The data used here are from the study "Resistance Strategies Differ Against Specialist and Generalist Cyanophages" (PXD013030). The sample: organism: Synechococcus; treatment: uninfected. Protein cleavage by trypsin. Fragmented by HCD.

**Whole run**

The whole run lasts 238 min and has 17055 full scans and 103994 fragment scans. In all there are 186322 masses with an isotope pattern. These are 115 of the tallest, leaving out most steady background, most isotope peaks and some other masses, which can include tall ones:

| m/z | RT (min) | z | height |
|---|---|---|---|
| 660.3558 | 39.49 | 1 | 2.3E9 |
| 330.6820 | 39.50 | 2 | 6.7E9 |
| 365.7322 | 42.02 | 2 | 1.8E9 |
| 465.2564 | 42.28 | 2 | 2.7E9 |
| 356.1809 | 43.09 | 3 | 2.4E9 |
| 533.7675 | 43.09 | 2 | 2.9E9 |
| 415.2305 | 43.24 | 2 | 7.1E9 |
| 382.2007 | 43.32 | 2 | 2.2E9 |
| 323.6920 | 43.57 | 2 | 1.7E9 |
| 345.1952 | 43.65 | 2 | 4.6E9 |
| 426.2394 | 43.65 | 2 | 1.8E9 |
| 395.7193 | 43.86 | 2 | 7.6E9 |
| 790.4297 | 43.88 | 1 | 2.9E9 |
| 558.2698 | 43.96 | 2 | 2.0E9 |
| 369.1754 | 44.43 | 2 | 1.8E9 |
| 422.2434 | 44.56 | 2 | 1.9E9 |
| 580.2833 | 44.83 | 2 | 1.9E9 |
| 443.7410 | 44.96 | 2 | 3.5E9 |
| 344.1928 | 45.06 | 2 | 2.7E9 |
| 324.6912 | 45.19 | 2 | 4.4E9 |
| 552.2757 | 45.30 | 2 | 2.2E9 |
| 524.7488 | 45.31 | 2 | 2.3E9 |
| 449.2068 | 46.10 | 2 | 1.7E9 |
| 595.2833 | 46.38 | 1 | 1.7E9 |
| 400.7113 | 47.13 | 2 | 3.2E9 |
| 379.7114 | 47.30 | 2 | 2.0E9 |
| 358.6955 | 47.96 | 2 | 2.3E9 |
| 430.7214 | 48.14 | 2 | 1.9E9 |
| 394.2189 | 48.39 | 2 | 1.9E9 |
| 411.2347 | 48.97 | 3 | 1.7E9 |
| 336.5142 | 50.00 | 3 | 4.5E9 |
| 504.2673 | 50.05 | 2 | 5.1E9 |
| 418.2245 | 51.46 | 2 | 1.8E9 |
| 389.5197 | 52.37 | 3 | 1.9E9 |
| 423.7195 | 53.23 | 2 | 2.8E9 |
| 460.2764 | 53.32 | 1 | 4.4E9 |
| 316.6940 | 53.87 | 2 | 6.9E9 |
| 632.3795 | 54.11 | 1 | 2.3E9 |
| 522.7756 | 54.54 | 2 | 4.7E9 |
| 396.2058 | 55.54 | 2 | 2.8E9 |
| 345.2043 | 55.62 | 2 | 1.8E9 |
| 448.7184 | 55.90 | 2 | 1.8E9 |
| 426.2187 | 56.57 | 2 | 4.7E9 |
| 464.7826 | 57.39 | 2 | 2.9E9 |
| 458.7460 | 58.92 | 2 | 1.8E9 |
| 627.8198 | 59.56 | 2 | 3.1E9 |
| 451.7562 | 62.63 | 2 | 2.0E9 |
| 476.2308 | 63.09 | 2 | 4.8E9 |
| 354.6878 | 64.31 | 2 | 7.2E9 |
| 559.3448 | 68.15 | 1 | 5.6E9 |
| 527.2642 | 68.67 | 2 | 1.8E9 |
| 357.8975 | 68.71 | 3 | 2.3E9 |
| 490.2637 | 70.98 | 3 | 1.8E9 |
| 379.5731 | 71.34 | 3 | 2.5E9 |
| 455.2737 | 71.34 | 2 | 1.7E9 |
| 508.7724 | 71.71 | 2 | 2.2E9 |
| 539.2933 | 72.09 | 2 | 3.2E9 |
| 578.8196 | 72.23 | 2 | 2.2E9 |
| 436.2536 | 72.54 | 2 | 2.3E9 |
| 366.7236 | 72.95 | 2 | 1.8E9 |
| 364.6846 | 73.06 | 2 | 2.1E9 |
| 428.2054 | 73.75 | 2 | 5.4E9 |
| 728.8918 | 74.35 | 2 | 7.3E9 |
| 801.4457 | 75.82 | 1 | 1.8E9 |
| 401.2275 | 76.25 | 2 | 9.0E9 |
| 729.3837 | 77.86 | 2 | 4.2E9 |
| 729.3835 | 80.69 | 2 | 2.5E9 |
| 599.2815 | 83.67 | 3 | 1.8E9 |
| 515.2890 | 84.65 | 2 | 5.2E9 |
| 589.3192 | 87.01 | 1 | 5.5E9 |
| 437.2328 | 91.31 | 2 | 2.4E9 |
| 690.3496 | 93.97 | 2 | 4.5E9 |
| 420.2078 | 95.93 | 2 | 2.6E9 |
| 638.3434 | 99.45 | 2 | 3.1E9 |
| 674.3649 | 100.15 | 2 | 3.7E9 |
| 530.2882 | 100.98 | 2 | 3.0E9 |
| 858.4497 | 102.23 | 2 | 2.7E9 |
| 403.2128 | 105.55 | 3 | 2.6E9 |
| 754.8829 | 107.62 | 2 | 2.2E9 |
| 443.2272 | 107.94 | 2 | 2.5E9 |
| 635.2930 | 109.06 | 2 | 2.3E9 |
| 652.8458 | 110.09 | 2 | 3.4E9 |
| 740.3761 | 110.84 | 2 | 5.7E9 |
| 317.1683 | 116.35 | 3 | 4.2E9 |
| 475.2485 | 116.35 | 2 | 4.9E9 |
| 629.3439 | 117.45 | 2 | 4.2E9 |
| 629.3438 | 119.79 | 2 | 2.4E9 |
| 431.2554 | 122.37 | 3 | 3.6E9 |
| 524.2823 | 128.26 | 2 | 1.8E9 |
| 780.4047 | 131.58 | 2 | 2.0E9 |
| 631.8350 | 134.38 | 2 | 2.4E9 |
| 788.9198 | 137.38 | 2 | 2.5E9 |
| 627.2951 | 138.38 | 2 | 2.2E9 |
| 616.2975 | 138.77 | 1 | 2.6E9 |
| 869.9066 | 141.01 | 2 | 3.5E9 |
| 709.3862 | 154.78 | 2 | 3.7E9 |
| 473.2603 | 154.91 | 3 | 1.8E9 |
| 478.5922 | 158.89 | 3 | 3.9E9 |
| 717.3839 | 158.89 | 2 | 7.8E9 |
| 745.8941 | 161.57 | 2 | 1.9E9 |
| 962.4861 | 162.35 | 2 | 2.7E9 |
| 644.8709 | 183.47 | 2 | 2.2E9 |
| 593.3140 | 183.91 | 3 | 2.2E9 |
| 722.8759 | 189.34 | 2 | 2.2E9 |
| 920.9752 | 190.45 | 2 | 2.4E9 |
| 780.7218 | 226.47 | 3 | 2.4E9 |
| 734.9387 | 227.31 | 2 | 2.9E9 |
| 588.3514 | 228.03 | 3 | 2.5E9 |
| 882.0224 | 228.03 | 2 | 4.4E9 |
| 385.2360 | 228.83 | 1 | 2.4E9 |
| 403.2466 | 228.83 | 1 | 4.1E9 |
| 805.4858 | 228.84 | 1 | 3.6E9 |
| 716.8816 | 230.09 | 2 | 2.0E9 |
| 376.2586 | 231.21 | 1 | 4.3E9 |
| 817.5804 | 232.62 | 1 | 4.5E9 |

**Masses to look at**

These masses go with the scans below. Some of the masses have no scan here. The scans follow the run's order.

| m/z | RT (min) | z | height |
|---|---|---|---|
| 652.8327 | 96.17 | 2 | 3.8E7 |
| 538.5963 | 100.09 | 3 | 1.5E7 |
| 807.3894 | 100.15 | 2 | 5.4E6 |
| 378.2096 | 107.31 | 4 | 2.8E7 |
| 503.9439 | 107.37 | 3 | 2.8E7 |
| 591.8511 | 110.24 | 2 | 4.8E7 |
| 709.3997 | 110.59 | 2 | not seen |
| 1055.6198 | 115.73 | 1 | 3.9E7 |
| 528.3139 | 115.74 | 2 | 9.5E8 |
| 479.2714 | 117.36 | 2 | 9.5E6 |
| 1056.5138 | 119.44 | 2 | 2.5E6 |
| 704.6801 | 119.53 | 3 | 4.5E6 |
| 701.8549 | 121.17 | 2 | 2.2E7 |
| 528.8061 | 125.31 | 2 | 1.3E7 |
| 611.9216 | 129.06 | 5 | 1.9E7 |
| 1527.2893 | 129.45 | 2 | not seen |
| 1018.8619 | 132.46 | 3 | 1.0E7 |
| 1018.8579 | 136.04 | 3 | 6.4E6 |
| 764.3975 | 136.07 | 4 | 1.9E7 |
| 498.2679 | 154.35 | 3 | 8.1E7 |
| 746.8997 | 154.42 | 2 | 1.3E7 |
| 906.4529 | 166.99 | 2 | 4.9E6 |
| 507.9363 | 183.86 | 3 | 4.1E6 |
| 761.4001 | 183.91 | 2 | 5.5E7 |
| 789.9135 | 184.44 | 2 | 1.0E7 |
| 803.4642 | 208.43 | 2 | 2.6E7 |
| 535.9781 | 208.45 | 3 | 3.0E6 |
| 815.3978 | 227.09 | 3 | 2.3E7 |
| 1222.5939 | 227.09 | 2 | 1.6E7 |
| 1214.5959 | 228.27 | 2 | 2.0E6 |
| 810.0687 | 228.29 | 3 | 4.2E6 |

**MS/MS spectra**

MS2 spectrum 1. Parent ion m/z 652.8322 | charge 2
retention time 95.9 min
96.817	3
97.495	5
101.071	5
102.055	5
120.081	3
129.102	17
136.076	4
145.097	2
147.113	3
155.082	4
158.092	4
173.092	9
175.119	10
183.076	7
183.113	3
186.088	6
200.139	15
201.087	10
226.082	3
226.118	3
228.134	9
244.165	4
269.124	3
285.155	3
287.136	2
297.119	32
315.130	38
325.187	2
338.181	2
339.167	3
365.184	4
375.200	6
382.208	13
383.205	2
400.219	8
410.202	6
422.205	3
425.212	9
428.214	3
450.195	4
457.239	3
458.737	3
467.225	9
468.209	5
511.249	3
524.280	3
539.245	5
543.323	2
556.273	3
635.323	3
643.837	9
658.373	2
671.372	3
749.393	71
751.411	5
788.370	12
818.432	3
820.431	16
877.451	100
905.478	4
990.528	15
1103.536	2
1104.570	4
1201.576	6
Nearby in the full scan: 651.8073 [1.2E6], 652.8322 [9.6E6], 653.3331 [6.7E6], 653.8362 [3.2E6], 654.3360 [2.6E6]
Peak assignments: y1 +R (175.119), y2 +Y (338.181), y3 +S (425.212), y4 +V (524.280), y6 +PQ (749.393), y6(2+) (375.200), y7 +A (820.431), y8 +G (877.451), y9 +I (990.528), y10 +N (1104.570), b2 +EA (201.087), b3 +N (315.130), b4 +I (428.214), b6 +GA (556.273), y1-NH3 (158.092), b2-H2O (183.076), b3-H2O (297.119), b4-H2O (410.202), b5-H2O (467.225), b5-NH3 (468.209), b6-NH3 (539.245), a1 (102.055), a2 (173.092), a3 (287.136), a4 (400.219), int AN (186.088), int NI-CO (200.139), int PQ (226.118), int NI (228.134), int NIG (285.155), int PQV (325.187), imm. Q (101.071), imm. Y (136.076)
Hits:
- EANIGAPQVSYR (99%)

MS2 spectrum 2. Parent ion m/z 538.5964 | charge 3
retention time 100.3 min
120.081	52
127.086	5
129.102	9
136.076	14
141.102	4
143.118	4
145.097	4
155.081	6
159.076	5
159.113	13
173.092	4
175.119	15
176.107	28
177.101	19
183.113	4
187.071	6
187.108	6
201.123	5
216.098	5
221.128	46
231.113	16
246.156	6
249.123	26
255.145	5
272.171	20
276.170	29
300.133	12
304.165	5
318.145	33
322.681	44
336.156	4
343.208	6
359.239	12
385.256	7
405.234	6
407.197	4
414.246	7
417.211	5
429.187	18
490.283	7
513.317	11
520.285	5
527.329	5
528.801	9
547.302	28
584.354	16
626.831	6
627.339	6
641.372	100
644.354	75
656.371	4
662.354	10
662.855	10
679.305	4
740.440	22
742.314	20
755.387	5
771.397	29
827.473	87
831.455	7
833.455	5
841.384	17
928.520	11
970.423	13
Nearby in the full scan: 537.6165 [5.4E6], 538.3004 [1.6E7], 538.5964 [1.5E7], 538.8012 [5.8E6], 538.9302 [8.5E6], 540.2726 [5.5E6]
Peak assignments: y1 +R (175.119), y2 +A (246.156), y3 +L (359.239), y4 +M (490.283), y5 +G (547.302), y6 +P (644.354), y6(2+) (322.681), b3 +YQH (429.187), b6 +PSE (742.314), b7 +V (841.384), b8 +E (970.423), y7-H2O (755.387), imm. Y (136.076)
Hits:
- YQHPSEVEPGMLAR (99%)
Looks chimeric with: FTSVGAQIPR, 2+, precursor 538.30. Ions: b2 (249.123), y2 (272.171), b3 (336.156), y3 (385.256), y4 (513.317), y5 (584.354), y6 (641.372), y7 (740.440), y8 (827.473), y9 (928.520)

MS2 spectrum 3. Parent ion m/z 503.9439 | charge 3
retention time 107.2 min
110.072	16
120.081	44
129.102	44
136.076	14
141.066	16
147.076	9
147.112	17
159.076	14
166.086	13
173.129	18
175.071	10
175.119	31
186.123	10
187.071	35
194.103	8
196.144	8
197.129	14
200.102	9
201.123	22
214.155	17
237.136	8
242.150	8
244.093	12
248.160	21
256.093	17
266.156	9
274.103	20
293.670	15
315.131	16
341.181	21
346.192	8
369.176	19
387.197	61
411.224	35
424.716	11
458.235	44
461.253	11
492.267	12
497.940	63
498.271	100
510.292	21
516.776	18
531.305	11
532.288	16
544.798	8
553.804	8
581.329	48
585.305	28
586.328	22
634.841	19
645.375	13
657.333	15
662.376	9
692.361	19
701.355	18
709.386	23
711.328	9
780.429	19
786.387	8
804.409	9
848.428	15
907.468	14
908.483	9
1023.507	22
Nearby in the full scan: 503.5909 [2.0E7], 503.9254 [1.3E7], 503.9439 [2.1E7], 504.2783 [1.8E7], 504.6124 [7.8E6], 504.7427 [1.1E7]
Peak assignments: y1 +R (175.119), y3 +PD (387.197), y3(2+) (194.103), y4 +A (458.235), y5 +K (586.328), y5(2+) (293.670), y6 +D (701.355), y7 +F (848.428), y7(2+) (424.716), y9(2+) +AL (516.776), y10(2+) +H (585.305), y11(2+) +V (634.841), b2 +QL (242.150), b4-NH3 (461.253), b5-H2O (531.305), b5-NH3 (532.288), b5-H2O(2+) (266.156), b6-NH3 (645.375), b8-NH3 (907.468), b10-NH3(2+) (553.804), a2 (214.155), precursor-H2O(3+) (497.940), precursor-NH3(3+) (498.271), int VH (237.136), imm. H (110.072), imm. F (120.081)
Hits:
- QLVHALFDKAPDR (99%)

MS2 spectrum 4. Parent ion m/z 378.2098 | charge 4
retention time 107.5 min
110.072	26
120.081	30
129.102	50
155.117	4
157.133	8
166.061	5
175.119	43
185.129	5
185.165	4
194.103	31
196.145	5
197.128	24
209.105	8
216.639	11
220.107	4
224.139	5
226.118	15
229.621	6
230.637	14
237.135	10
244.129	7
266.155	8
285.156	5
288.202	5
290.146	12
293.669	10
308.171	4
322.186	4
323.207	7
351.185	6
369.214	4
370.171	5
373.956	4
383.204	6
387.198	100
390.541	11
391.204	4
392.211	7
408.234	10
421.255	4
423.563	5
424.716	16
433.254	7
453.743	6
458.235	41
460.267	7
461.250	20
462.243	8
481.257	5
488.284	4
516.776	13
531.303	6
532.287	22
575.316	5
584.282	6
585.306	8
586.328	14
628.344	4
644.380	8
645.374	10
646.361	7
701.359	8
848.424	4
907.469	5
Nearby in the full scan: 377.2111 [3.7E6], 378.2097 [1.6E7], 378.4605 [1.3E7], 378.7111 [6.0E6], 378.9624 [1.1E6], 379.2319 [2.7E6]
Same neutral mass as scan 3, at another charge and at about the same time. Shared peaks include scan 3's y4, y5, y5(2+), y6, y7, y7(2+), y9(2+) and y10(2+).
Peak assignments: y1 +R (175.119), y2 +D (290.146), y3 +P (387.198), y3(2+) (194.103), y4 +A (458.235), y4(2+) (229.621), y5 +K (586.328), y5(2+) (293.669), y6 +D (701.359), y6(2+) (351.185), y7 +F (848.424), y7(2+) (424.716), y8(2+) +L (481.257), y9(2+) +A (516.776), y10(2+) +H (585.306), y10(3+) (390.541), y11(3+) +V (423.563), y3-NH3 (370.171), y5-NH3(2+) (285.156), b2-H2O (224.139), b3-H2O (323.207), b4-H2O (460.267), b4-H2O(2+) (230.637), b5-H2O (531.303), b5-NH3 (532.287), b5-H2O(2+) (266.155), b6-NH3 (645.374), b8-NH3 (907.469), b8-H2O(2+) (453.743), precursor-NH3(4+) (373.956), int AL-CO (157.133), int AL (185.129), int HA (209.105), int VH (237.135), int DK (244.129), int VHA (308.171), int HAL (322.186), int LVHA (421.255), imm. H (110.072), imm. F (120.081)
Hits:
- QLVHALFDKAPDR (99%)

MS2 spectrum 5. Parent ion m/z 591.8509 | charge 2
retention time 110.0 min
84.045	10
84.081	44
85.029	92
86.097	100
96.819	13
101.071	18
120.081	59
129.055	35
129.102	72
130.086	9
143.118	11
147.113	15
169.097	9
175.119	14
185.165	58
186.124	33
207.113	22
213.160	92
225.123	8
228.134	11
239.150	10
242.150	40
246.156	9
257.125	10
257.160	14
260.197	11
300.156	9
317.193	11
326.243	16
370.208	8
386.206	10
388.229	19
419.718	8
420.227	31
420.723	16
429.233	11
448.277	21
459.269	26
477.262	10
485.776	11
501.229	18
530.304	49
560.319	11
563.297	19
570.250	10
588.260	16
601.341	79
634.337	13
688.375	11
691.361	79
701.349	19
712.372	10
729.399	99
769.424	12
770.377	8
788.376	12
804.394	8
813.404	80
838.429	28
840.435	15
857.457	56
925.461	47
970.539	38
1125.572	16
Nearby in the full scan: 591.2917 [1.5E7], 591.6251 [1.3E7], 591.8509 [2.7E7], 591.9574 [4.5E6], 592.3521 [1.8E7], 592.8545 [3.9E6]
Peak assignments: y1 +R (175.119), y2 +A (246.156), y3 +A (317.193), y4 +A (388.229), y5 +A (459.269), y6 +A (530.304), y7 +A (601.341), y8 +Q (729.399), y9 +Q (857.457), y9(2+) (429.233), y10 +L (970.539), y10(2+) (485.776), b2 +VL (213.160), b3 +L (326.243), y8-NH3 (712.372), y9-NH3 (840.435), y9-NH3(2+) (420.723), y10-NH3(2+) (477.262), a2 (185.165), int LQ (242.150), int QQ (257.125), int LQQ (370.208), imm. Q-NH3 (84.045), imm. L/I (86.097), imm. Q (101.071)
Hits:
- VLLQQAAAAAAR (99%)

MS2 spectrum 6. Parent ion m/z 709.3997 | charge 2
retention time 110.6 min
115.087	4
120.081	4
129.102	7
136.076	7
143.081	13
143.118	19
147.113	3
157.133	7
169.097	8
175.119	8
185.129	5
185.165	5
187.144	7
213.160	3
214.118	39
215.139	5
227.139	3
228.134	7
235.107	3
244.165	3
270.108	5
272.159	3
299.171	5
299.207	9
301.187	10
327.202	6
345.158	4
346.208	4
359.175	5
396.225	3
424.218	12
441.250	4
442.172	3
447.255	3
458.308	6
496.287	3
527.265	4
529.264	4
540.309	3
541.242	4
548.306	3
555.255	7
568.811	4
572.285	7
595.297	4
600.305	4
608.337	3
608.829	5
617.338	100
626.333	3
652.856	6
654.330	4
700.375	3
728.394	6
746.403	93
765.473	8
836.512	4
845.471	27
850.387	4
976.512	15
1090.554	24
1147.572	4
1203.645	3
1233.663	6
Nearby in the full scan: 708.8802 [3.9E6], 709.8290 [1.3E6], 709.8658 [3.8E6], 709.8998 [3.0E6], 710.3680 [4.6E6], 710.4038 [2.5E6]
Peak assignments: y1 +R (175.119), y4 +GIL (458.308), y7 +GHI (765.473), y8 +A (836.512), y11(2+) +GDQ (568.811), y12 +P (1233.663), y12(2+) (617.338), y13(2+) +A (652.856), b2 +LA (185.129), y12-H2O(2+) (608.337), y12-NH3(2+) (608.829), a2 (157.133), int PGD (270.108)
Hits:
- LAPGDQAGHIGILR (99%)
Looks chimeric with: AAALNMVPTTTGAAK, 2+, precursor 708.88. Ions: b2 (143.081), y1 (147.113), b3 (214.118), b4 (327.202), y4 (346.208), y5 (447.255), y6 (548.306), b6 (572.285), y8 (746.403), y9 (845.471), y10 (976.512), y11 (1090.554), y12 (1203.645)

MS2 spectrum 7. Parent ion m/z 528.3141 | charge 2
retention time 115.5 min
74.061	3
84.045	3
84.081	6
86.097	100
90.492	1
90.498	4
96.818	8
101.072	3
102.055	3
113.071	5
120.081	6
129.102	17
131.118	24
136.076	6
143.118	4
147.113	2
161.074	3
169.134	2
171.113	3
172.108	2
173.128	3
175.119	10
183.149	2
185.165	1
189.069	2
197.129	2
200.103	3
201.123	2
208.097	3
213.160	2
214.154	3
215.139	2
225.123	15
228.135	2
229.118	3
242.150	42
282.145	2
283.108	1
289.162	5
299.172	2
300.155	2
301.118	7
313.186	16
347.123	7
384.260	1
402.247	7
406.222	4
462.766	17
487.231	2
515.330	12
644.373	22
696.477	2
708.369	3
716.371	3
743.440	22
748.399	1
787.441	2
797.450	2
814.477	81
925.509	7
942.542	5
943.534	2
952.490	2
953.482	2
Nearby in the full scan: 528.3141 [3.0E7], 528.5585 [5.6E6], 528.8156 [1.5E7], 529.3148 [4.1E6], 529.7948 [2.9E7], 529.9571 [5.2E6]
Peak assignments: y1 +R (175.119), y2 +N (289.162), y3 +I (402.247), y4 +L (515.330), y5 +E (644.373), y6 +V (743.440), y7 +A (814.477), y8 +Q (942.542), b2 +IQ (242.150), b3 +A (313.186), y7-NH3 (797.450), y8-NH3 (925.509), y8-H2O(2+) (462.766), b2-NH3 (225.123), a2 (214.154), int AV-CO (143.118), int AV (171.113), int QA-CO (172.108), int QA (200.103), int VE-CO (201.123), int IN (228.135), int VE (229.118), int AVE-H2O (282.145), int QAV (299.172), int AVE (300.155), imm. E-H2O (84.045), imm. L/I (86.097), imm. Q (101.072), imm. E (102.055)
Hits:
- IQAVELINR (99%)

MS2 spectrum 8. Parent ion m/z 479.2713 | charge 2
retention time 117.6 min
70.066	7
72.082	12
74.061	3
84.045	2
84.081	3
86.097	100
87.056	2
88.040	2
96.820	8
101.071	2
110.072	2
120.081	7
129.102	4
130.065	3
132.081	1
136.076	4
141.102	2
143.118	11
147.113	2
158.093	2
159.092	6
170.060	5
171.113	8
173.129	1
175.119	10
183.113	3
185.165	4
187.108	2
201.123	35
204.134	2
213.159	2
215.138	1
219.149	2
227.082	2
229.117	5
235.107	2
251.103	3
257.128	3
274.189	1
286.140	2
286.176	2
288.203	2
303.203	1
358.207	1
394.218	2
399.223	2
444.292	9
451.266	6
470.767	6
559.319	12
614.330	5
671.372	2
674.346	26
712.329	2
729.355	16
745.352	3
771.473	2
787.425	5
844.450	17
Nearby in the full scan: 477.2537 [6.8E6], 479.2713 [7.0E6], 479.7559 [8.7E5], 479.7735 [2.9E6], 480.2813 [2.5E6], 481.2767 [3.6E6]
Peak assignments: y1 +R (175.119), y2 +V (274.189), y4 +GL (444.292), y5 +D (559.319), y6 +D (674.346), y7 +I (787.425), y7(2+) (394.218), y8 +G (844.450), b2 +LG (171.113), b4 +ID (399.223), y1-NH3 (158.093), a2 (143.118), int LV-CO (185.165), int ID-CO (201.123), int LV (213.159), int ID (229.117), int GID (286.140), imm. V (72.082), imm. L/I (86.097), imm. D (88.040)
Hits:
- LGIDDGLVR (99%)

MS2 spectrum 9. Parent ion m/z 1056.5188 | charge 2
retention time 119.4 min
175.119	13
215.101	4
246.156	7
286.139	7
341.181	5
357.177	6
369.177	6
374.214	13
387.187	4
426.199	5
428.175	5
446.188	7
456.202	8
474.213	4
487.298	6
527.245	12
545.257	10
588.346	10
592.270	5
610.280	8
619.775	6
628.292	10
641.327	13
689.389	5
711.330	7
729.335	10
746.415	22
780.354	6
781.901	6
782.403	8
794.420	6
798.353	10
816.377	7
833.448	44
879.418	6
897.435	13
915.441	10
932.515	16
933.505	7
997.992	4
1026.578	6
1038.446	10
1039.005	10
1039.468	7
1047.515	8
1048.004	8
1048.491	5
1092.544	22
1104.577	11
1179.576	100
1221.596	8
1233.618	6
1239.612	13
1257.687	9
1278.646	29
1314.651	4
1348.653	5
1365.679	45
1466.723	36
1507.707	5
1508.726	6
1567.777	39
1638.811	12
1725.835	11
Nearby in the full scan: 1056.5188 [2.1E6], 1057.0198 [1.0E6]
Peak assignments: y1 +R (175.119), y2 +A (246.156), y3 +Q (374.214), y4 +L (487.298), y5 +T (588.346), y6 +T (689.389), y7 +G (746.415), y8 +S (833.448), y9 +V (932.515), y10 +C[Carbamidomethyl] (1092.544), y11 +S (1179.576), y12 +V (1278.646), y13 +S (1365.679), y14 +T (1466.723), y15 +T (1567.777), y16 +A (1638.811), y17 +S (1725.835), b2 +VD (215.101), b3 +A (286.139), b4 +T (387.187), b5 +S (474.213), b6 +A (545.257), y13-NH3 (1348.653), b4-H2O (369.177), b6-H2O (527.245), b7-H2O (628.292), b8-H2O (729.335), b9-H2O (816.377), b10-H2O (915.441), precursor-H2O(2+) (1047.515), precursor-NH3(2+) (1048.004)
Hits:
- VDATSATTSVSC[Carbamidomethyl]VSGTTLQAR (99%)

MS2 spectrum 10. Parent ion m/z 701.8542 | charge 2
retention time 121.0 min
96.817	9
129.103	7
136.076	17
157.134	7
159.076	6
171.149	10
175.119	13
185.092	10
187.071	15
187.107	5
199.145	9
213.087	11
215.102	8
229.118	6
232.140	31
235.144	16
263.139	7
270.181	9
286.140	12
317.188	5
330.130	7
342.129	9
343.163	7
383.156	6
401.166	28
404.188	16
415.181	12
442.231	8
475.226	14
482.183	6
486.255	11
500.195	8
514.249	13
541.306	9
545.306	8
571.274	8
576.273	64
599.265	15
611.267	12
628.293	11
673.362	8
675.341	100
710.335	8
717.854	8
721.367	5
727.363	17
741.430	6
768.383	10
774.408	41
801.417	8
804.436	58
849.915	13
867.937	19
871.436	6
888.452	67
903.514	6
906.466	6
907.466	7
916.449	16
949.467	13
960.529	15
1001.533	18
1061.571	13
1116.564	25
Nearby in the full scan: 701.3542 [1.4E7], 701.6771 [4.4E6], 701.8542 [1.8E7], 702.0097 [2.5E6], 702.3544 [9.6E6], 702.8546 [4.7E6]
Peak assignments: y1 +R (175.119), y2 +G (232.140), y4 +GD (404.188), y5 +A (475.226), y6 +T (576.273), y7 +V (675.341), y8 +V (774.408), y9 +N (888.452), y10 +L (1001.533), y11 +D (1116.564), b2 +AD (187.071), b3 +V (286.140), b4 +D (401.166), b5 +L (514.249), b6 +N (628.293), b7 +V (727.363), b4-H2O (383.156), b6-NH3 (611.267), b7-NH3 (710.335), a2 (159.076), a5 (486.255), int VV-CO (171.149), int DV-CO (187.107), int VV (199.145), int DV (215.102), int DL (229.118), int DVD (330.130), int DLN (343.163), int VDLN (442.231)
Hits:
- ADVDLNVVTAGDGR selected as M+1 (90%)
Looks chimeric with: DPETGVPNVGVYR, 2+, precursor 701.85. Ions: b2 (213.087), b3 (342.129), b5 (500.195), b6 (599.265), y7 (804.436), y9 (960.529), y10 (1061.571)

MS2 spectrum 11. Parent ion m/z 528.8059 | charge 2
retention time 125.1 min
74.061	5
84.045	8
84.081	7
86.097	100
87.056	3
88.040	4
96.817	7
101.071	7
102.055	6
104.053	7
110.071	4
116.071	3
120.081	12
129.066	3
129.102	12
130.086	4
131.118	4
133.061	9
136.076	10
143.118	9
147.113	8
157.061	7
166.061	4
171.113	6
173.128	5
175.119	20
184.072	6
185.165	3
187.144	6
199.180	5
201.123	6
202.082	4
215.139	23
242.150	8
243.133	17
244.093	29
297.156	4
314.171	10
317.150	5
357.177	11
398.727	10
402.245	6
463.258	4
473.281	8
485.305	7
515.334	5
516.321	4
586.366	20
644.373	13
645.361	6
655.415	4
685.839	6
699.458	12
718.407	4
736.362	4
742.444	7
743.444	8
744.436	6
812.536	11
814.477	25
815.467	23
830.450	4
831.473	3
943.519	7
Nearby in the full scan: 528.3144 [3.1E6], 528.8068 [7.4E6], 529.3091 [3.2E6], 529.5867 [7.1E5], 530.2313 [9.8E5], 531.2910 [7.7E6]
Relative to scan 7, this peptide measures about 0.98 Da heavier. Recurring here: scan 7's y1, y3, y4, y5, y6 and y7. Moved by the same mass: scan 7's b2 to 243.133, b3 to 314.171, y8 to 943.519.
Peak assignments: y1 +R (175.119), y3 +IN (402.245), y4 +L (515.334), y5 +E (644.373), y6 +V (743.444), y7 +A (814.477), y8 +Q[Deamidated] (943.519), b2 +IQ[Deamidated] (243.133), b3 +A (314.171), y8-H2O(2+) (463.258), a2 (215.139), imm. E-H2O (84.045), imm. L/I (86.097), imm. N (87.056), imm. E (102.055)
Hits:
- IQ[Deamidated]AVELINR (99%)

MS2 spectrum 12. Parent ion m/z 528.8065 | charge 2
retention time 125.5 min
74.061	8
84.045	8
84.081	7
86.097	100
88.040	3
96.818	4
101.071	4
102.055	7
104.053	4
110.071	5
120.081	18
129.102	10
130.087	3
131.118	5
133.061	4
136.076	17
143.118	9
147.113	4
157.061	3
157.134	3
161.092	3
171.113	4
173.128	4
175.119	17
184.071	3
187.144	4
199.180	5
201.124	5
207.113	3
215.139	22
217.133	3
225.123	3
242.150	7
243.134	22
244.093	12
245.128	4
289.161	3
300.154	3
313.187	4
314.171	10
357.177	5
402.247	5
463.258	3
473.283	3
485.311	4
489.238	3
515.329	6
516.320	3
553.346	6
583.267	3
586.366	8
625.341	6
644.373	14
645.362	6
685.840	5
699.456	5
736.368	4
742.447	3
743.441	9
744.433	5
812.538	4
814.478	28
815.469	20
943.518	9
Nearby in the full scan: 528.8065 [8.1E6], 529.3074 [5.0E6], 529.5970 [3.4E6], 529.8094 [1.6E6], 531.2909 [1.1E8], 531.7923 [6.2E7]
Same precursor as scan 11 and at about the same time. The peaks in common include scan 11's b3, y1, y3, y4, y5, y6, y7 and y8.
Peak assignments: y1 +R (175.119), y2 +N (289.161), y3 +I (402.247), y4 +L (515.329), y5 +E (644.373), y6 +V (743.441), y7 +A (814.478), y8 +Q[Deamidated] (943.518), b2 +IQ[Deamidated] (243.134), b3 +A (314.171), y8-H2O(2+) (463.258), b2-H2O (225.123), a2 (215.139), int AV-CO (143.118), int AV (171.113), int Q[Deamidated]AV (300.154), imm. E-H2O (84.045), imm. L/I (86.097), imm. E (102.055)
Hits:
- IQ[Deamidated]AVELINR (99%)

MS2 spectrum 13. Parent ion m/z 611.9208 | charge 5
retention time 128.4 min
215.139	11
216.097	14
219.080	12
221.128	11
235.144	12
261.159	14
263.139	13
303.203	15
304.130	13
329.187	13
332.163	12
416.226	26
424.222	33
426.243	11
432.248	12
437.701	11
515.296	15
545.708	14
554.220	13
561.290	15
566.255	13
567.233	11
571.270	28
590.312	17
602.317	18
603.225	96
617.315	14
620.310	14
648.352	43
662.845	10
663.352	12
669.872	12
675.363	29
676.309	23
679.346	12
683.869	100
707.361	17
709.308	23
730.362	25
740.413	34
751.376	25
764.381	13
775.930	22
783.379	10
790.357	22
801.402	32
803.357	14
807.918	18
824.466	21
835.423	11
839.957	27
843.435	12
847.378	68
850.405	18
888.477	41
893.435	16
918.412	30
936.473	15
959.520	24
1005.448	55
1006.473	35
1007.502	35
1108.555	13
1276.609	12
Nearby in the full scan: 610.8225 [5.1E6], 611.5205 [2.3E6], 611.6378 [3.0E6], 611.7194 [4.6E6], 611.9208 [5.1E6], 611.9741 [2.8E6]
Peak assignments: y3 +VGK (303.203), y4 +E (432.248), y5 +E (561.290), y6 +D (676.309), y7 +N (790.357), y8 +G (847.378), y9 +A (918.412), y10 +S (1005.448), y13 +GTI (1276.609), b12(2+) (648.352), b13(2+) +A (683.869), b14(2+) +I (740.413), b15(2+) +A (775.930), b16(2+) +Q (839.957), y17-H2O(2+) (835.423), b13-NH3(2+) (675.363), b19-H2O(2+) (959.520), int SAG (216.097)
Hits:
- IKEQAKPIADSNAIAQVGTISAGNDEEVGK selected as M+2 (90%)

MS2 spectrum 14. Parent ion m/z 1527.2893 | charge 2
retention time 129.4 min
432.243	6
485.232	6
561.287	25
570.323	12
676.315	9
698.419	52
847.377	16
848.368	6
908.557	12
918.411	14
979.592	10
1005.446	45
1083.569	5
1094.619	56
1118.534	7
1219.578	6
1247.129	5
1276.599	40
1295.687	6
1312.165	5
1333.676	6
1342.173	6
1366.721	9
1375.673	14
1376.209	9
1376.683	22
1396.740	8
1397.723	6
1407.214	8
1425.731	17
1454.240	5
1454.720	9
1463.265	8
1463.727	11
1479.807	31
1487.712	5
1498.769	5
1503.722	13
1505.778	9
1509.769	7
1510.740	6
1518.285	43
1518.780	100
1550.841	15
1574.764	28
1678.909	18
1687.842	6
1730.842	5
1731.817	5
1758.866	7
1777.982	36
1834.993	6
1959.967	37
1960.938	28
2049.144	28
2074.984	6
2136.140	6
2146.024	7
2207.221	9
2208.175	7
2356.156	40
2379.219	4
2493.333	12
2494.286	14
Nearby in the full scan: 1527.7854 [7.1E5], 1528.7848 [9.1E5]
Peak assignments: y4 (432.243), y5 +E (561.287), y6 +D (676.315), y8 +GN (847.377), y9 +A (918.411), y10 +S (1005.446), y11 +I (1118.534), y12 +T (1219.578), y13 +G (1276.599), y14 +V (1375.673), y15 +Q (1503.722), y16 +A (1574.764), y17 +I (1687.842), y18 +A (1758.866), y20 +SN (1959.967), y21 +D (2074.984), y22 +A (2146.024), y24 +PI (2356.156), y27(2+) +QAK (1342.173), b5 (570.323), b6 +K (698.419), b8 +PI (908.557), b9 +A (979.592), b10 +D (1094.619), b12 +SN (1295.687), b13 +A (1366.721), b14 +I (1479.807), b15 +A (1550.841), b16 +Q (1678.909), b17 +V (1777.982), b18 +G (1834.993), b20 +TI (2049.144), b21 +S (2136.140), b22 +A (2207.221), b25(2+) +GND (1247.129), b27(2+) +EE (1376.209), b28(2+) +V (1425.731), b29(2+) +G (1454.240), y27-NH3(2+) (1333.676), precursor-H2O(2+) (1518.285), precursor-NH3(2+) (1518.780), y14 13C (1376.683)
Hits:
- IKEQAKPIADSNAIAQVGTISAGNDEEVGK (99%)

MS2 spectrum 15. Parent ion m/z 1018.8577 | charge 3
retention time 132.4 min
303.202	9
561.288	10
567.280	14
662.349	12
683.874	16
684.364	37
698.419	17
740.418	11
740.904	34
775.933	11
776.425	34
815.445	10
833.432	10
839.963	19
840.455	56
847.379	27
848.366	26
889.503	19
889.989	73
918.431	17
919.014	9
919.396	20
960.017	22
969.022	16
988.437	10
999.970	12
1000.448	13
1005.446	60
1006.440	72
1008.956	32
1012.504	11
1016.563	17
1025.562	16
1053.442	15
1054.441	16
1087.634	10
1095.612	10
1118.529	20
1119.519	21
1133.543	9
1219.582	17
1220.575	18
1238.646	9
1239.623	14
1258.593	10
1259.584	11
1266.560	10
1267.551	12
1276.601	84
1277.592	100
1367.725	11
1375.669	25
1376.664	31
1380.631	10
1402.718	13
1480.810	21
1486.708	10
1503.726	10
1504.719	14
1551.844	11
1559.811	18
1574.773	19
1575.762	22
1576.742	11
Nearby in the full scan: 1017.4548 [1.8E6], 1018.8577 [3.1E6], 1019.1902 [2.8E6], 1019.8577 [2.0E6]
Peak assignments: y3 +VGK (303.202), y5 +EE (561.288), y8 +GND (847.379), y10 +SA (1005.446), y11 +I (1118.529), y12 +T (1219.582), y13 +G (1276.601), y14 +V (1375.669), y15 +Q (1503.726), y16 +A (1574.773), b6 (698.419), b13 (1367.725), b13(2+) (684.364), b14 +I (1480.810), b14(2+) (740.904), b15 +A (1551.844), b15(2+) (776.425), b16(2+) +Q (840.455), b17(2+) +V (889.989), b19(2+) +GT (969.022), b20(2+) +I (1025.562), y13-H2O (1258.593), y13-NH3 (1259.584), y15-NH3 (1486.708), b19-H2O(2+) (960.017), b20-H2O(2+) (1016.563), b25-H2O(2+) (1238.646), y12 13C (1220.575), y14 13C (1376.664), y15 13C (1504.719)
Hits:
- IKEQAKPIADSN[Deamidated]AIAQVGTISAGNDEEVGK (40%)
- IKEQ[Deamidated]AKPIADSNAIAQVGTISAGNDEEVGK (10%)

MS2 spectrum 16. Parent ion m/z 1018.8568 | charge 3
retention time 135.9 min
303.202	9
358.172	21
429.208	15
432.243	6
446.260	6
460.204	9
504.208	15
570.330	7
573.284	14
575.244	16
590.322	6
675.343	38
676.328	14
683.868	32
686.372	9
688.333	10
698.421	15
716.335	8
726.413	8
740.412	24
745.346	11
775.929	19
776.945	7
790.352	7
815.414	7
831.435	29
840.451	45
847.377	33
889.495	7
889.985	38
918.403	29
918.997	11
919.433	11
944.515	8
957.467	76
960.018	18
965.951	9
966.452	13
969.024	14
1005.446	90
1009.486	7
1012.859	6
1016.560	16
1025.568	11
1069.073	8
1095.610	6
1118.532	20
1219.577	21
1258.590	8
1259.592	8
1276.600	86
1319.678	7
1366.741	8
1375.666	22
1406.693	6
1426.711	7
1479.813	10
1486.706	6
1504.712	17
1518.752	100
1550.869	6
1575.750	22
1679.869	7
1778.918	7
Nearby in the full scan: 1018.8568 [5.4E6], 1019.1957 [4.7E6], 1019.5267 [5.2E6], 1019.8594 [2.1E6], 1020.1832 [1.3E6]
Compared with scan 14, this peptide measures about 0.98 Da heavier. Recurring here: that scan's b14, y4, y8, y10, y11, y12, y13 and y14. Shifted by that mass: scan 14's y15 to 1504.712, y16 to 1575.750.
Peak assignments: y3 +VGK (303.202), y4 +E (432.243), y7 +NDE (790.352), y8 +G (847.377), y10 +SA (1005.446), y11 +I (1118.532), y12 +T (1219.577), y13 +G (1276.600), y14 +V (1375.666), y14(2+) (688.333), y15 +Q[Deamidated] (1504.712), y16 +A (1575.750), b5 (570.330), b6 +K (698.421), b13 (1366.741), b13(2+) (683.868), b14 +I (1479.813), b14(2+) (740.412), b15(2+) +A (775.929), b16(2+) +Q[Deamidated] (840.451), b17(2+) +V (889.985), b19(2+) +GT (969.024), b20(2+) +I (1025.568), b21(2+) +S (1069.073), y13-H2O (1258.590), y15-H2O (1486.706), b19-H2O(2+) (960.018), b20-H2O(2+) (1016.560), precursor-H2O(3+) (1012.859), y13-H2O 13C (1259.592)
Hits:
- IKEQAKPIADSNAIAQ[Deamidated]VGTISAGNDEEVGK (99%)

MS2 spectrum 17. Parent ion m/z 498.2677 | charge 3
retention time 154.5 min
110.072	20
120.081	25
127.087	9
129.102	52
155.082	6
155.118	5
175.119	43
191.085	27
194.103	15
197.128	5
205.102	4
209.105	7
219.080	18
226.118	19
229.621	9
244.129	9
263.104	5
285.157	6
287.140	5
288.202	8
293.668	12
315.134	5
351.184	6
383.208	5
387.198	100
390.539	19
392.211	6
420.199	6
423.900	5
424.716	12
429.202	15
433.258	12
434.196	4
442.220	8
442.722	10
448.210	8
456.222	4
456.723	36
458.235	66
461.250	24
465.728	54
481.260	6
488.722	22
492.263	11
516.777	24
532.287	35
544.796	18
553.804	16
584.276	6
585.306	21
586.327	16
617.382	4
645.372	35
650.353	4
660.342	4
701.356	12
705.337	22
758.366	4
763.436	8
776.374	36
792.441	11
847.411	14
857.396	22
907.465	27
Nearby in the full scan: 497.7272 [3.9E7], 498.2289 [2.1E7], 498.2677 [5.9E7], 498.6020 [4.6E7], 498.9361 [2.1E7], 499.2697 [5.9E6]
Against scan 3, the neutral mass is about 17.03 Da lighter. Recurring here: that scan's y3(2+), y4, y5, y5(2+), y6, y7(2+), y9(2+) and y10(2+).
Peak assignments: y1 +R (175.119), y3 +PD (387.198), y3(2+) (194.103), y4 +A (458.235), y4(2+) (229.621), y5 +K (586.327), y5(2+) (293.668), y6 +D (701.356), y6(2+) (351.184), y7(2+) +F (424.716), y8(2+) +L (481.260), y9(2+) +A (516.777), y10(2+) +H (585.306), y10(3+) (390.539), b4 (461.250), b5 +A (532.287), b6 +L (645.372), b7 +F (792.441), b8 +D (907.465), b10(2+) +KA (553.804), y5-NH3(2+) (285.157), b10-H2O(2+) (544.796), a2 (197.128), a4 (433.258), precursor-H2O(3+) (492.263), int HA (209.105), int DK (244.129), int FD (263.104), imm. H (110.072), imm. F (120.081)
Hits:
- [Gln->pyro-Glu]-QLVHALFDKAPDR (99%)

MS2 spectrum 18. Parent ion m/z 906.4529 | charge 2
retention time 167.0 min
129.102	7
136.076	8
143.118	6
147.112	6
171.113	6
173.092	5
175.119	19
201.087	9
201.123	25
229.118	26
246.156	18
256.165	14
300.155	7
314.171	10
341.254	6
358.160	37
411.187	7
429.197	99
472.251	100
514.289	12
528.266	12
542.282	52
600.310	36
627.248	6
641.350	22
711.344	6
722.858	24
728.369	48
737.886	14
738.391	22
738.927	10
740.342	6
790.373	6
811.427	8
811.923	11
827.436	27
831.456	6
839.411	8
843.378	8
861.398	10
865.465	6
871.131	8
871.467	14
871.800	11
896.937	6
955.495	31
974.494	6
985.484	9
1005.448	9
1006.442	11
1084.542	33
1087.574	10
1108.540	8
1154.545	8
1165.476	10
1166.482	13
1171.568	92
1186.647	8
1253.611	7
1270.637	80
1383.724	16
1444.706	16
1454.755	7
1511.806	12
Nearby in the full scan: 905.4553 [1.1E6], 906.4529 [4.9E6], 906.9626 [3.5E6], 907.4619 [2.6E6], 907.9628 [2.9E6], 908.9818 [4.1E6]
Peak assignments: y1 +R (175.119), y2 +A (246.156), y4 +PE (472.251), y5 +Q (600.310), y7 +VQ (827.436), y8 +Q (955.495), y10 +SE (1171.568), y11 +V (1270.637), y12 +I (1383.724), y13 +A (1454.755), b2 +DL (229.118), b3 +E (358.160), b4 +A (429.197), b5 +I (542.282), b6 +V (641.350), b9 +SEQ (985.484), b10 +V (1084.542), y6-NH3 (711.344), y10-NH3 (1154.545), y11-NH3 (1253.611), b4-H2O (411.187), b8-H2O (839.411), a2 (201.123), a5 (514.289), int EA-CO (173.092), int EA (201.087), int LEA (314.171)
Hits:
- DLEAIVSEQVQQPEAR (90%)

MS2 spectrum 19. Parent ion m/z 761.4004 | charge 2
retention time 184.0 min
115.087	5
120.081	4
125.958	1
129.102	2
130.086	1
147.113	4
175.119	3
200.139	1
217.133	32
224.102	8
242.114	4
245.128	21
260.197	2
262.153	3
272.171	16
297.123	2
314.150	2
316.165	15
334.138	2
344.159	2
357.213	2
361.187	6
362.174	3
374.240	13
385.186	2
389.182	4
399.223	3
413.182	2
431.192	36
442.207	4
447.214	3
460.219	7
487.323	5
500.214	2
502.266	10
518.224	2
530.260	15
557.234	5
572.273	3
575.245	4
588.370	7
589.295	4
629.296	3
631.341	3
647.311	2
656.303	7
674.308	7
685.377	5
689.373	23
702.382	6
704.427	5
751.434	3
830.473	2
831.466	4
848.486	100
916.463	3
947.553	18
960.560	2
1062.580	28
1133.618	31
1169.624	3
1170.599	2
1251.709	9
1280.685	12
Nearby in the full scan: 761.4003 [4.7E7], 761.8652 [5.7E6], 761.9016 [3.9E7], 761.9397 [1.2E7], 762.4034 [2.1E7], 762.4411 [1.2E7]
Peak assignments: y1 +K (147.113), y2 +L (260.197), y3 +N (374.240), y4 +I (487.323), y5 +T (588.370), y6 +Y (751.434), y7 +P (848.486), y8 +V (947.553), y9 +D (1062.580), y10 +A (1133.618), y11 +F (1280.685), y12(2+) +P (689.373), b3 +GSP (242.114), b4 +F (389.182), b5 +A (460.219), b6 +D (575.245), b7 +V (674.308), y1-H2O (129.102), y1-NH3 (130.086), y3-NH3 (357.213), y7-H2O (830.473), y7-NH3 (831.466), b3-H2O (224.102), b5-H2O (442.207), b6-H2O (557.234), b7-H2O (656.303), a4 (361.187), int PF-CO (217.133), int PF (245.128), int PFA (316.165), int FAD (334.138), int PFAD (431.192), int PFADV (530.260), int PYTIN (589.295), int PYTINL (702.382), imm. F (120.081)
Hits:
- GSPFADVPYTINLK (99%)

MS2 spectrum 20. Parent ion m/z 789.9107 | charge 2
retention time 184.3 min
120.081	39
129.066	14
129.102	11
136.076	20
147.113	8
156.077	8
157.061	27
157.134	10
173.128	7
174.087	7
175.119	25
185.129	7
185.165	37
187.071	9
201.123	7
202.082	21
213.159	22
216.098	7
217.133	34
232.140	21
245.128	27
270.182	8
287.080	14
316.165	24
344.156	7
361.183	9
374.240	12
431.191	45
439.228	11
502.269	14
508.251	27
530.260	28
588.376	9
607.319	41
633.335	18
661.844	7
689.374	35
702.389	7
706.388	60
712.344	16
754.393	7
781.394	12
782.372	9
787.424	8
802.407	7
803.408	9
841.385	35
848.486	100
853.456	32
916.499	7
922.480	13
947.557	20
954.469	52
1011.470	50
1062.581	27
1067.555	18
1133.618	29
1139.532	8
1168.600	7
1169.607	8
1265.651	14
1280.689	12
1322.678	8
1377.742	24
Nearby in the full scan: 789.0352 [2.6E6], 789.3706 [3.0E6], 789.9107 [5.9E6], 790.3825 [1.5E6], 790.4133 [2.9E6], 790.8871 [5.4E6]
Against scan 19, the neutral mass is about 57.02 Da heavier. Recurring here: scan 19's y3, y5, y7, y8, y9, y10, y11 and y12(2+).
Peak assignments: y1 +K (147.113), y3 +NL (374.240), y5 +TI (588.376), y7 +PY (848.486), y8 +V (947.557), y9 +D (1062.581), y10 +A (1133.618), y11 +F (1280.689), y12 +P (1377.742), y12(2+) (689.374), b2 +[Carbamidomethyl]-GS (202.082), y1-H2O (129.102), a2 (174.087), precursor-NH3(2+) (781.394), int PFA (316.165), int PFAD (431.191), int PFADV (530.260), imm. F (120.081), imm. Y (136.076)
Hits:
- [Carbamidomethyl]-GSPFADVPYTINLK (65%)

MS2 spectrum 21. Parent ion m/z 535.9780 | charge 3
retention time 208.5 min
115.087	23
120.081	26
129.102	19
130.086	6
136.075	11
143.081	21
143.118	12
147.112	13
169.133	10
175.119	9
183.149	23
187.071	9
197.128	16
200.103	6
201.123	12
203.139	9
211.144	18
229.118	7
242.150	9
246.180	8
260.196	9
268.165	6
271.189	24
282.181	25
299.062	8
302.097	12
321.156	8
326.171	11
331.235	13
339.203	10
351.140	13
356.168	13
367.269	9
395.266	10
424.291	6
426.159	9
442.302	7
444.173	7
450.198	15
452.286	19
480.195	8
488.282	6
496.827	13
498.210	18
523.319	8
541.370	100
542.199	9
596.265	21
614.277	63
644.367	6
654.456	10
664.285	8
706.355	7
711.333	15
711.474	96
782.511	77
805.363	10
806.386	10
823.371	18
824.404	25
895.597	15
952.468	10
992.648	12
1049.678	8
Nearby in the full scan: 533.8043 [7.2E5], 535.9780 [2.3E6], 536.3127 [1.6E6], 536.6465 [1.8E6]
Peak assignments: y1 +K (147.112), y2 +I (260.196), y3 +A (331.235), y5 +PL (541.370), y5(2+) (271.189), y6 +L (654.456), y7 +G (711.474), y8 +A (782.511), y9 +L (895.597), y10 +P (992.648), y10(2+) (496.827), y11 +G (1049.678), b2 +AA (143.081), b3 +G (200.103), b5 +ED (444.173), b7 +LG (614.277), b8 +P (711.333), b9 +L (824.404), b11 +AG (952.468), y1-H2O (129.102), y1-NH3 (130.086), b5-H2O (426.159), b7-H2O (596.265), a2 (115.087), int PL-CO (183.149), int GE (187.071), int DL-CO (201.123), int PL (211.144), int DL (229.118), int LAG (242.150), int LGP (268.165), int PLA (282.181), int GED (302.097), int GPLA (339.203), int LPLA (395.266), int PLAGL (452.286)
Hits:
- AAGEDLGPLAGLPLAIK (99%)

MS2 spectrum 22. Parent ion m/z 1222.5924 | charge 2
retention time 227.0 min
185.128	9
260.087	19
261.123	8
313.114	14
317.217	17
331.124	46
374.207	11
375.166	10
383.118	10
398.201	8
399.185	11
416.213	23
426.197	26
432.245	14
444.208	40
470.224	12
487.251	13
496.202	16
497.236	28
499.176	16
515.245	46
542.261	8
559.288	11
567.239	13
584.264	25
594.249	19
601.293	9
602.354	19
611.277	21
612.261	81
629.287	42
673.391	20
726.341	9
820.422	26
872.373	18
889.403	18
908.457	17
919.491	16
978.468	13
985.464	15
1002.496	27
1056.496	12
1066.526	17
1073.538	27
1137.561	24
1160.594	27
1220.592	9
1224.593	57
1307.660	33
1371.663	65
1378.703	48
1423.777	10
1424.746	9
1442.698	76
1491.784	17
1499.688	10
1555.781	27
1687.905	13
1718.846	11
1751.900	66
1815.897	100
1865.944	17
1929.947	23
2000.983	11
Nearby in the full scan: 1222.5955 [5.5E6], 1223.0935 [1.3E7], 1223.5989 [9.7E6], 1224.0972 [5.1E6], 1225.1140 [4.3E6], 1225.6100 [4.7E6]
Peak assignments: y3 +GIK (317.217), y4 +D (432.245), y6 +GL (602.354), y7 +A (673.391), y8 +M[Oxidation] (820.422), y9 +V (919.491), y10 +M[Oxidation] (1066.526), y11 +A (1137.561), y12 +S (1224.593), y13 +F (1371.663), y14 +A (1442.698), y15 +L (1555.781), y16 +Y (1718.846), y17 +P (1815.897), y17(2+) (908.457), y18 +N (1929.947), y19 +A (2000.983), b3 +SGD (260.087), b4 +A (331.124), b5 +L (444.208), b6 +A (515.245), b7 +N (629.287), b8 +P (726.341), b9 +Y (889.403), b10 +L (1002.496), b12 +AF (1220.592), y12-CH4SO (1160.594), y13-CH4SO (1307.660), y14-CH4SO (1378.703), y15-CH4SO (1491.784), y17-CH4SO (1751.900), y18-CH4SO (1865.944), b4-H2O (313.114), b5-H2O (426.197), b6-H2O (497.236), b7-H2O (611.277), b7-NH3 (612.261), b9-NH3 (872.373), b10-NH3 (985.464), b11-NH3 (1056.496), a5 (416.213), a6 (487.251), a7 (601.293), int AL (185.128), int PY (261.123), int PYL (374.207), int NPY (375.166)
Hits:
- SGDALANPYLAFSAM[Oxidation]VM[Oxidation]AGLDGIK (99%)

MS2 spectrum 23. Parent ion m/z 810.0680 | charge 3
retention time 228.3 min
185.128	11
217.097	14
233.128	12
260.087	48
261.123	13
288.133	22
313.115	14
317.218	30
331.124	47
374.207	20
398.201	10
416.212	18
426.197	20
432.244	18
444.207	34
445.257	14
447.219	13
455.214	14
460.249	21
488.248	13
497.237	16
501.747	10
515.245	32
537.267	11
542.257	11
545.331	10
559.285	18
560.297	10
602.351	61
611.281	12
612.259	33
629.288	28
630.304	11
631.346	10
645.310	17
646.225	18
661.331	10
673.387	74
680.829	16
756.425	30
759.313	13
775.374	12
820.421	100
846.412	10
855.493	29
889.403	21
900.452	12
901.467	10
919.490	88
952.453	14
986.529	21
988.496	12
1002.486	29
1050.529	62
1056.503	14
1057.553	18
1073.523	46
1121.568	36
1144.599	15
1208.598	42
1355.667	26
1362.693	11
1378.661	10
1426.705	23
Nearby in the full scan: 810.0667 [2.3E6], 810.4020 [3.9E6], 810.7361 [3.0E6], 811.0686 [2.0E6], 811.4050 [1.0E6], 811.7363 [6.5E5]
Compared with scan 22, the neutral mass is about 15.99 Da lighter. The peaks in common include scan 22's b9, b10, y3, y4, y6, y7, y8 and y9. Moved by the same mass: scan 22's y10 to 1050.529, y11 to 1121.568, y12 to 1208.598, y13 to 1355.667, y14 to 1426.705.
Peak assignments: y3 +GIK (317.218), y4 +D (432.244), y5 +L (545.331), y6 +G (602.351), y7 +A (673.387), y8 +M[Oxidation] (820.421), y9 +V (919.490), y9(2+) (460.249), y10 +M (1050.529), y11 +A (1121.568), y12 +S (1208.598), y13 +F (1355.667), y14 +A (1426.705), y17(2+) +PYL (900.452), b3 +SGD (260.087), b4 +A (331.124), b5 +L (444.207), b6 +A (515.245), b7 +N (629.288), b9 +PY (889.403), b10 +L (1002.486), b11 +A (1073.523), b14 +FSA (1378.661), y8-CH4SO (756.425), y9-CH4SO (855.493), y10-CH4SO (986.529), y12-CH4SO (1144.599), b4-H2O (313.115), b5-H2O (426.197), b6-H2O (497.237), b7-H2O (611.281), b7-NH3 (612.259), b11-NH3 (1056.503), a5 (416.212), int AL (185.128), int PY-CO (233.128), int PY (261.123), int PYL (374.207), int NPYL (488.248)
Hits:
- SGDALANPYLAFSAMVM[Oxidation]AGLDGIK (99%)

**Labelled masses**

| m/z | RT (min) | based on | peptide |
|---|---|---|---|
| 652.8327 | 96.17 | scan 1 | EANIGAPQVSYR |
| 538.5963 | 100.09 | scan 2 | YQHPSEVEPGMLAR |
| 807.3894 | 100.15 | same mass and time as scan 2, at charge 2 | YQHPSEVEPGMLAR |
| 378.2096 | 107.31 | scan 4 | QLVHALFDKAPDR |
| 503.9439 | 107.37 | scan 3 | QLVHALFDKAPDR |
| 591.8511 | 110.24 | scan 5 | VLLQQAAAAAAR |
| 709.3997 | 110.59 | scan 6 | LAPGDQAGHIGILR |
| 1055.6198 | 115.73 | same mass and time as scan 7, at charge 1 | IQAVELINR |
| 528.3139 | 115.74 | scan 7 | IQAVELINR |
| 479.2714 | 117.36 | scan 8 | LGIDDGLVR |
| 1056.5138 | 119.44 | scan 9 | VDATSATTSVSC[Carbamidomethyl]VSGTTLQAR |
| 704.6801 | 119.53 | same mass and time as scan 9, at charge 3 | VDATSATTSVSC[Carbamidomethyl]VSGTTLQAR |
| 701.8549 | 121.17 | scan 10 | ADVDLNVVTAGDGR selected as M+1 |
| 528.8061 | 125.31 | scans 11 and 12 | IQ[Deamidated]AVELINR |
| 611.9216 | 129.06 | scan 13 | IKEQAKPIADSNAIAQVGTISAGNDEEVGK selected as M+2 |
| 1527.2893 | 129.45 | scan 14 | IKEQAKPIADSNAIAQVGTISAGNDEEVGK |
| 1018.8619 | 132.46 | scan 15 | IKEQAKPIADSN[Deamidated]AIAQVGTISAGNDEEVGK (only a guess) |
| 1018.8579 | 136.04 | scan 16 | IKEQAKPIADSNAIAQ[Deamidated]VGTISAGNDEEVGK |
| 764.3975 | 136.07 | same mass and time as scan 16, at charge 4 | IKEQAKPIADSNAIAQ[Deamidated]VGTISAGNDEEVGK |
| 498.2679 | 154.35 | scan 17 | [Gln->pyro-Glu]-QLVHALFDKAPDR |
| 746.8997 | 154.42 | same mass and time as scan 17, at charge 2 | [Gln->pyro-Glu]-QLVHALFDKAPDR |
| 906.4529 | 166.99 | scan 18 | DLEAIVSEQVQQPEAR |
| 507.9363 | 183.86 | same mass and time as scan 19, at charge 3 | GSPFADVPYTINLK |
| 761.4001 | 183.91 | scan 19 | GSPFADVPYTINLK |
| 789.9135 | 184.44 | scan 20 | [Carbamidomethyl]-GSPFADVPYTINLK (uncertain) |
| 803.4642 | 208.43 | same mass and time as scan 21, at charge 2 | AAGEDLGPLAGLPLAIK |
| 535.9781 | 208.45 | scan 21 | AAGEDLGPLAGLPLAIK |
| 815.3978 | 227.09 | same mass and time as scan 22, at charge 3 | SGDALANPYLAFSAM[Oxidation]VM[Oxidation]AGLDGIK |
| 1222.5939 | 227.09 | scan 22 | SGDALANPYLAFSAM[Oxidation]VM[Oxidation]AGLDGIK |
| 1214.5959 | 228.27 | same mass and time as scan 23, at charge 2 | SGDALANPYLAFSAMVM[Oxidation]AGLDGIK |
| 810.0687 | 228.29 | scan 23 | SGDALANPYLAFSAMVM[Oxidation]AGLDGIK |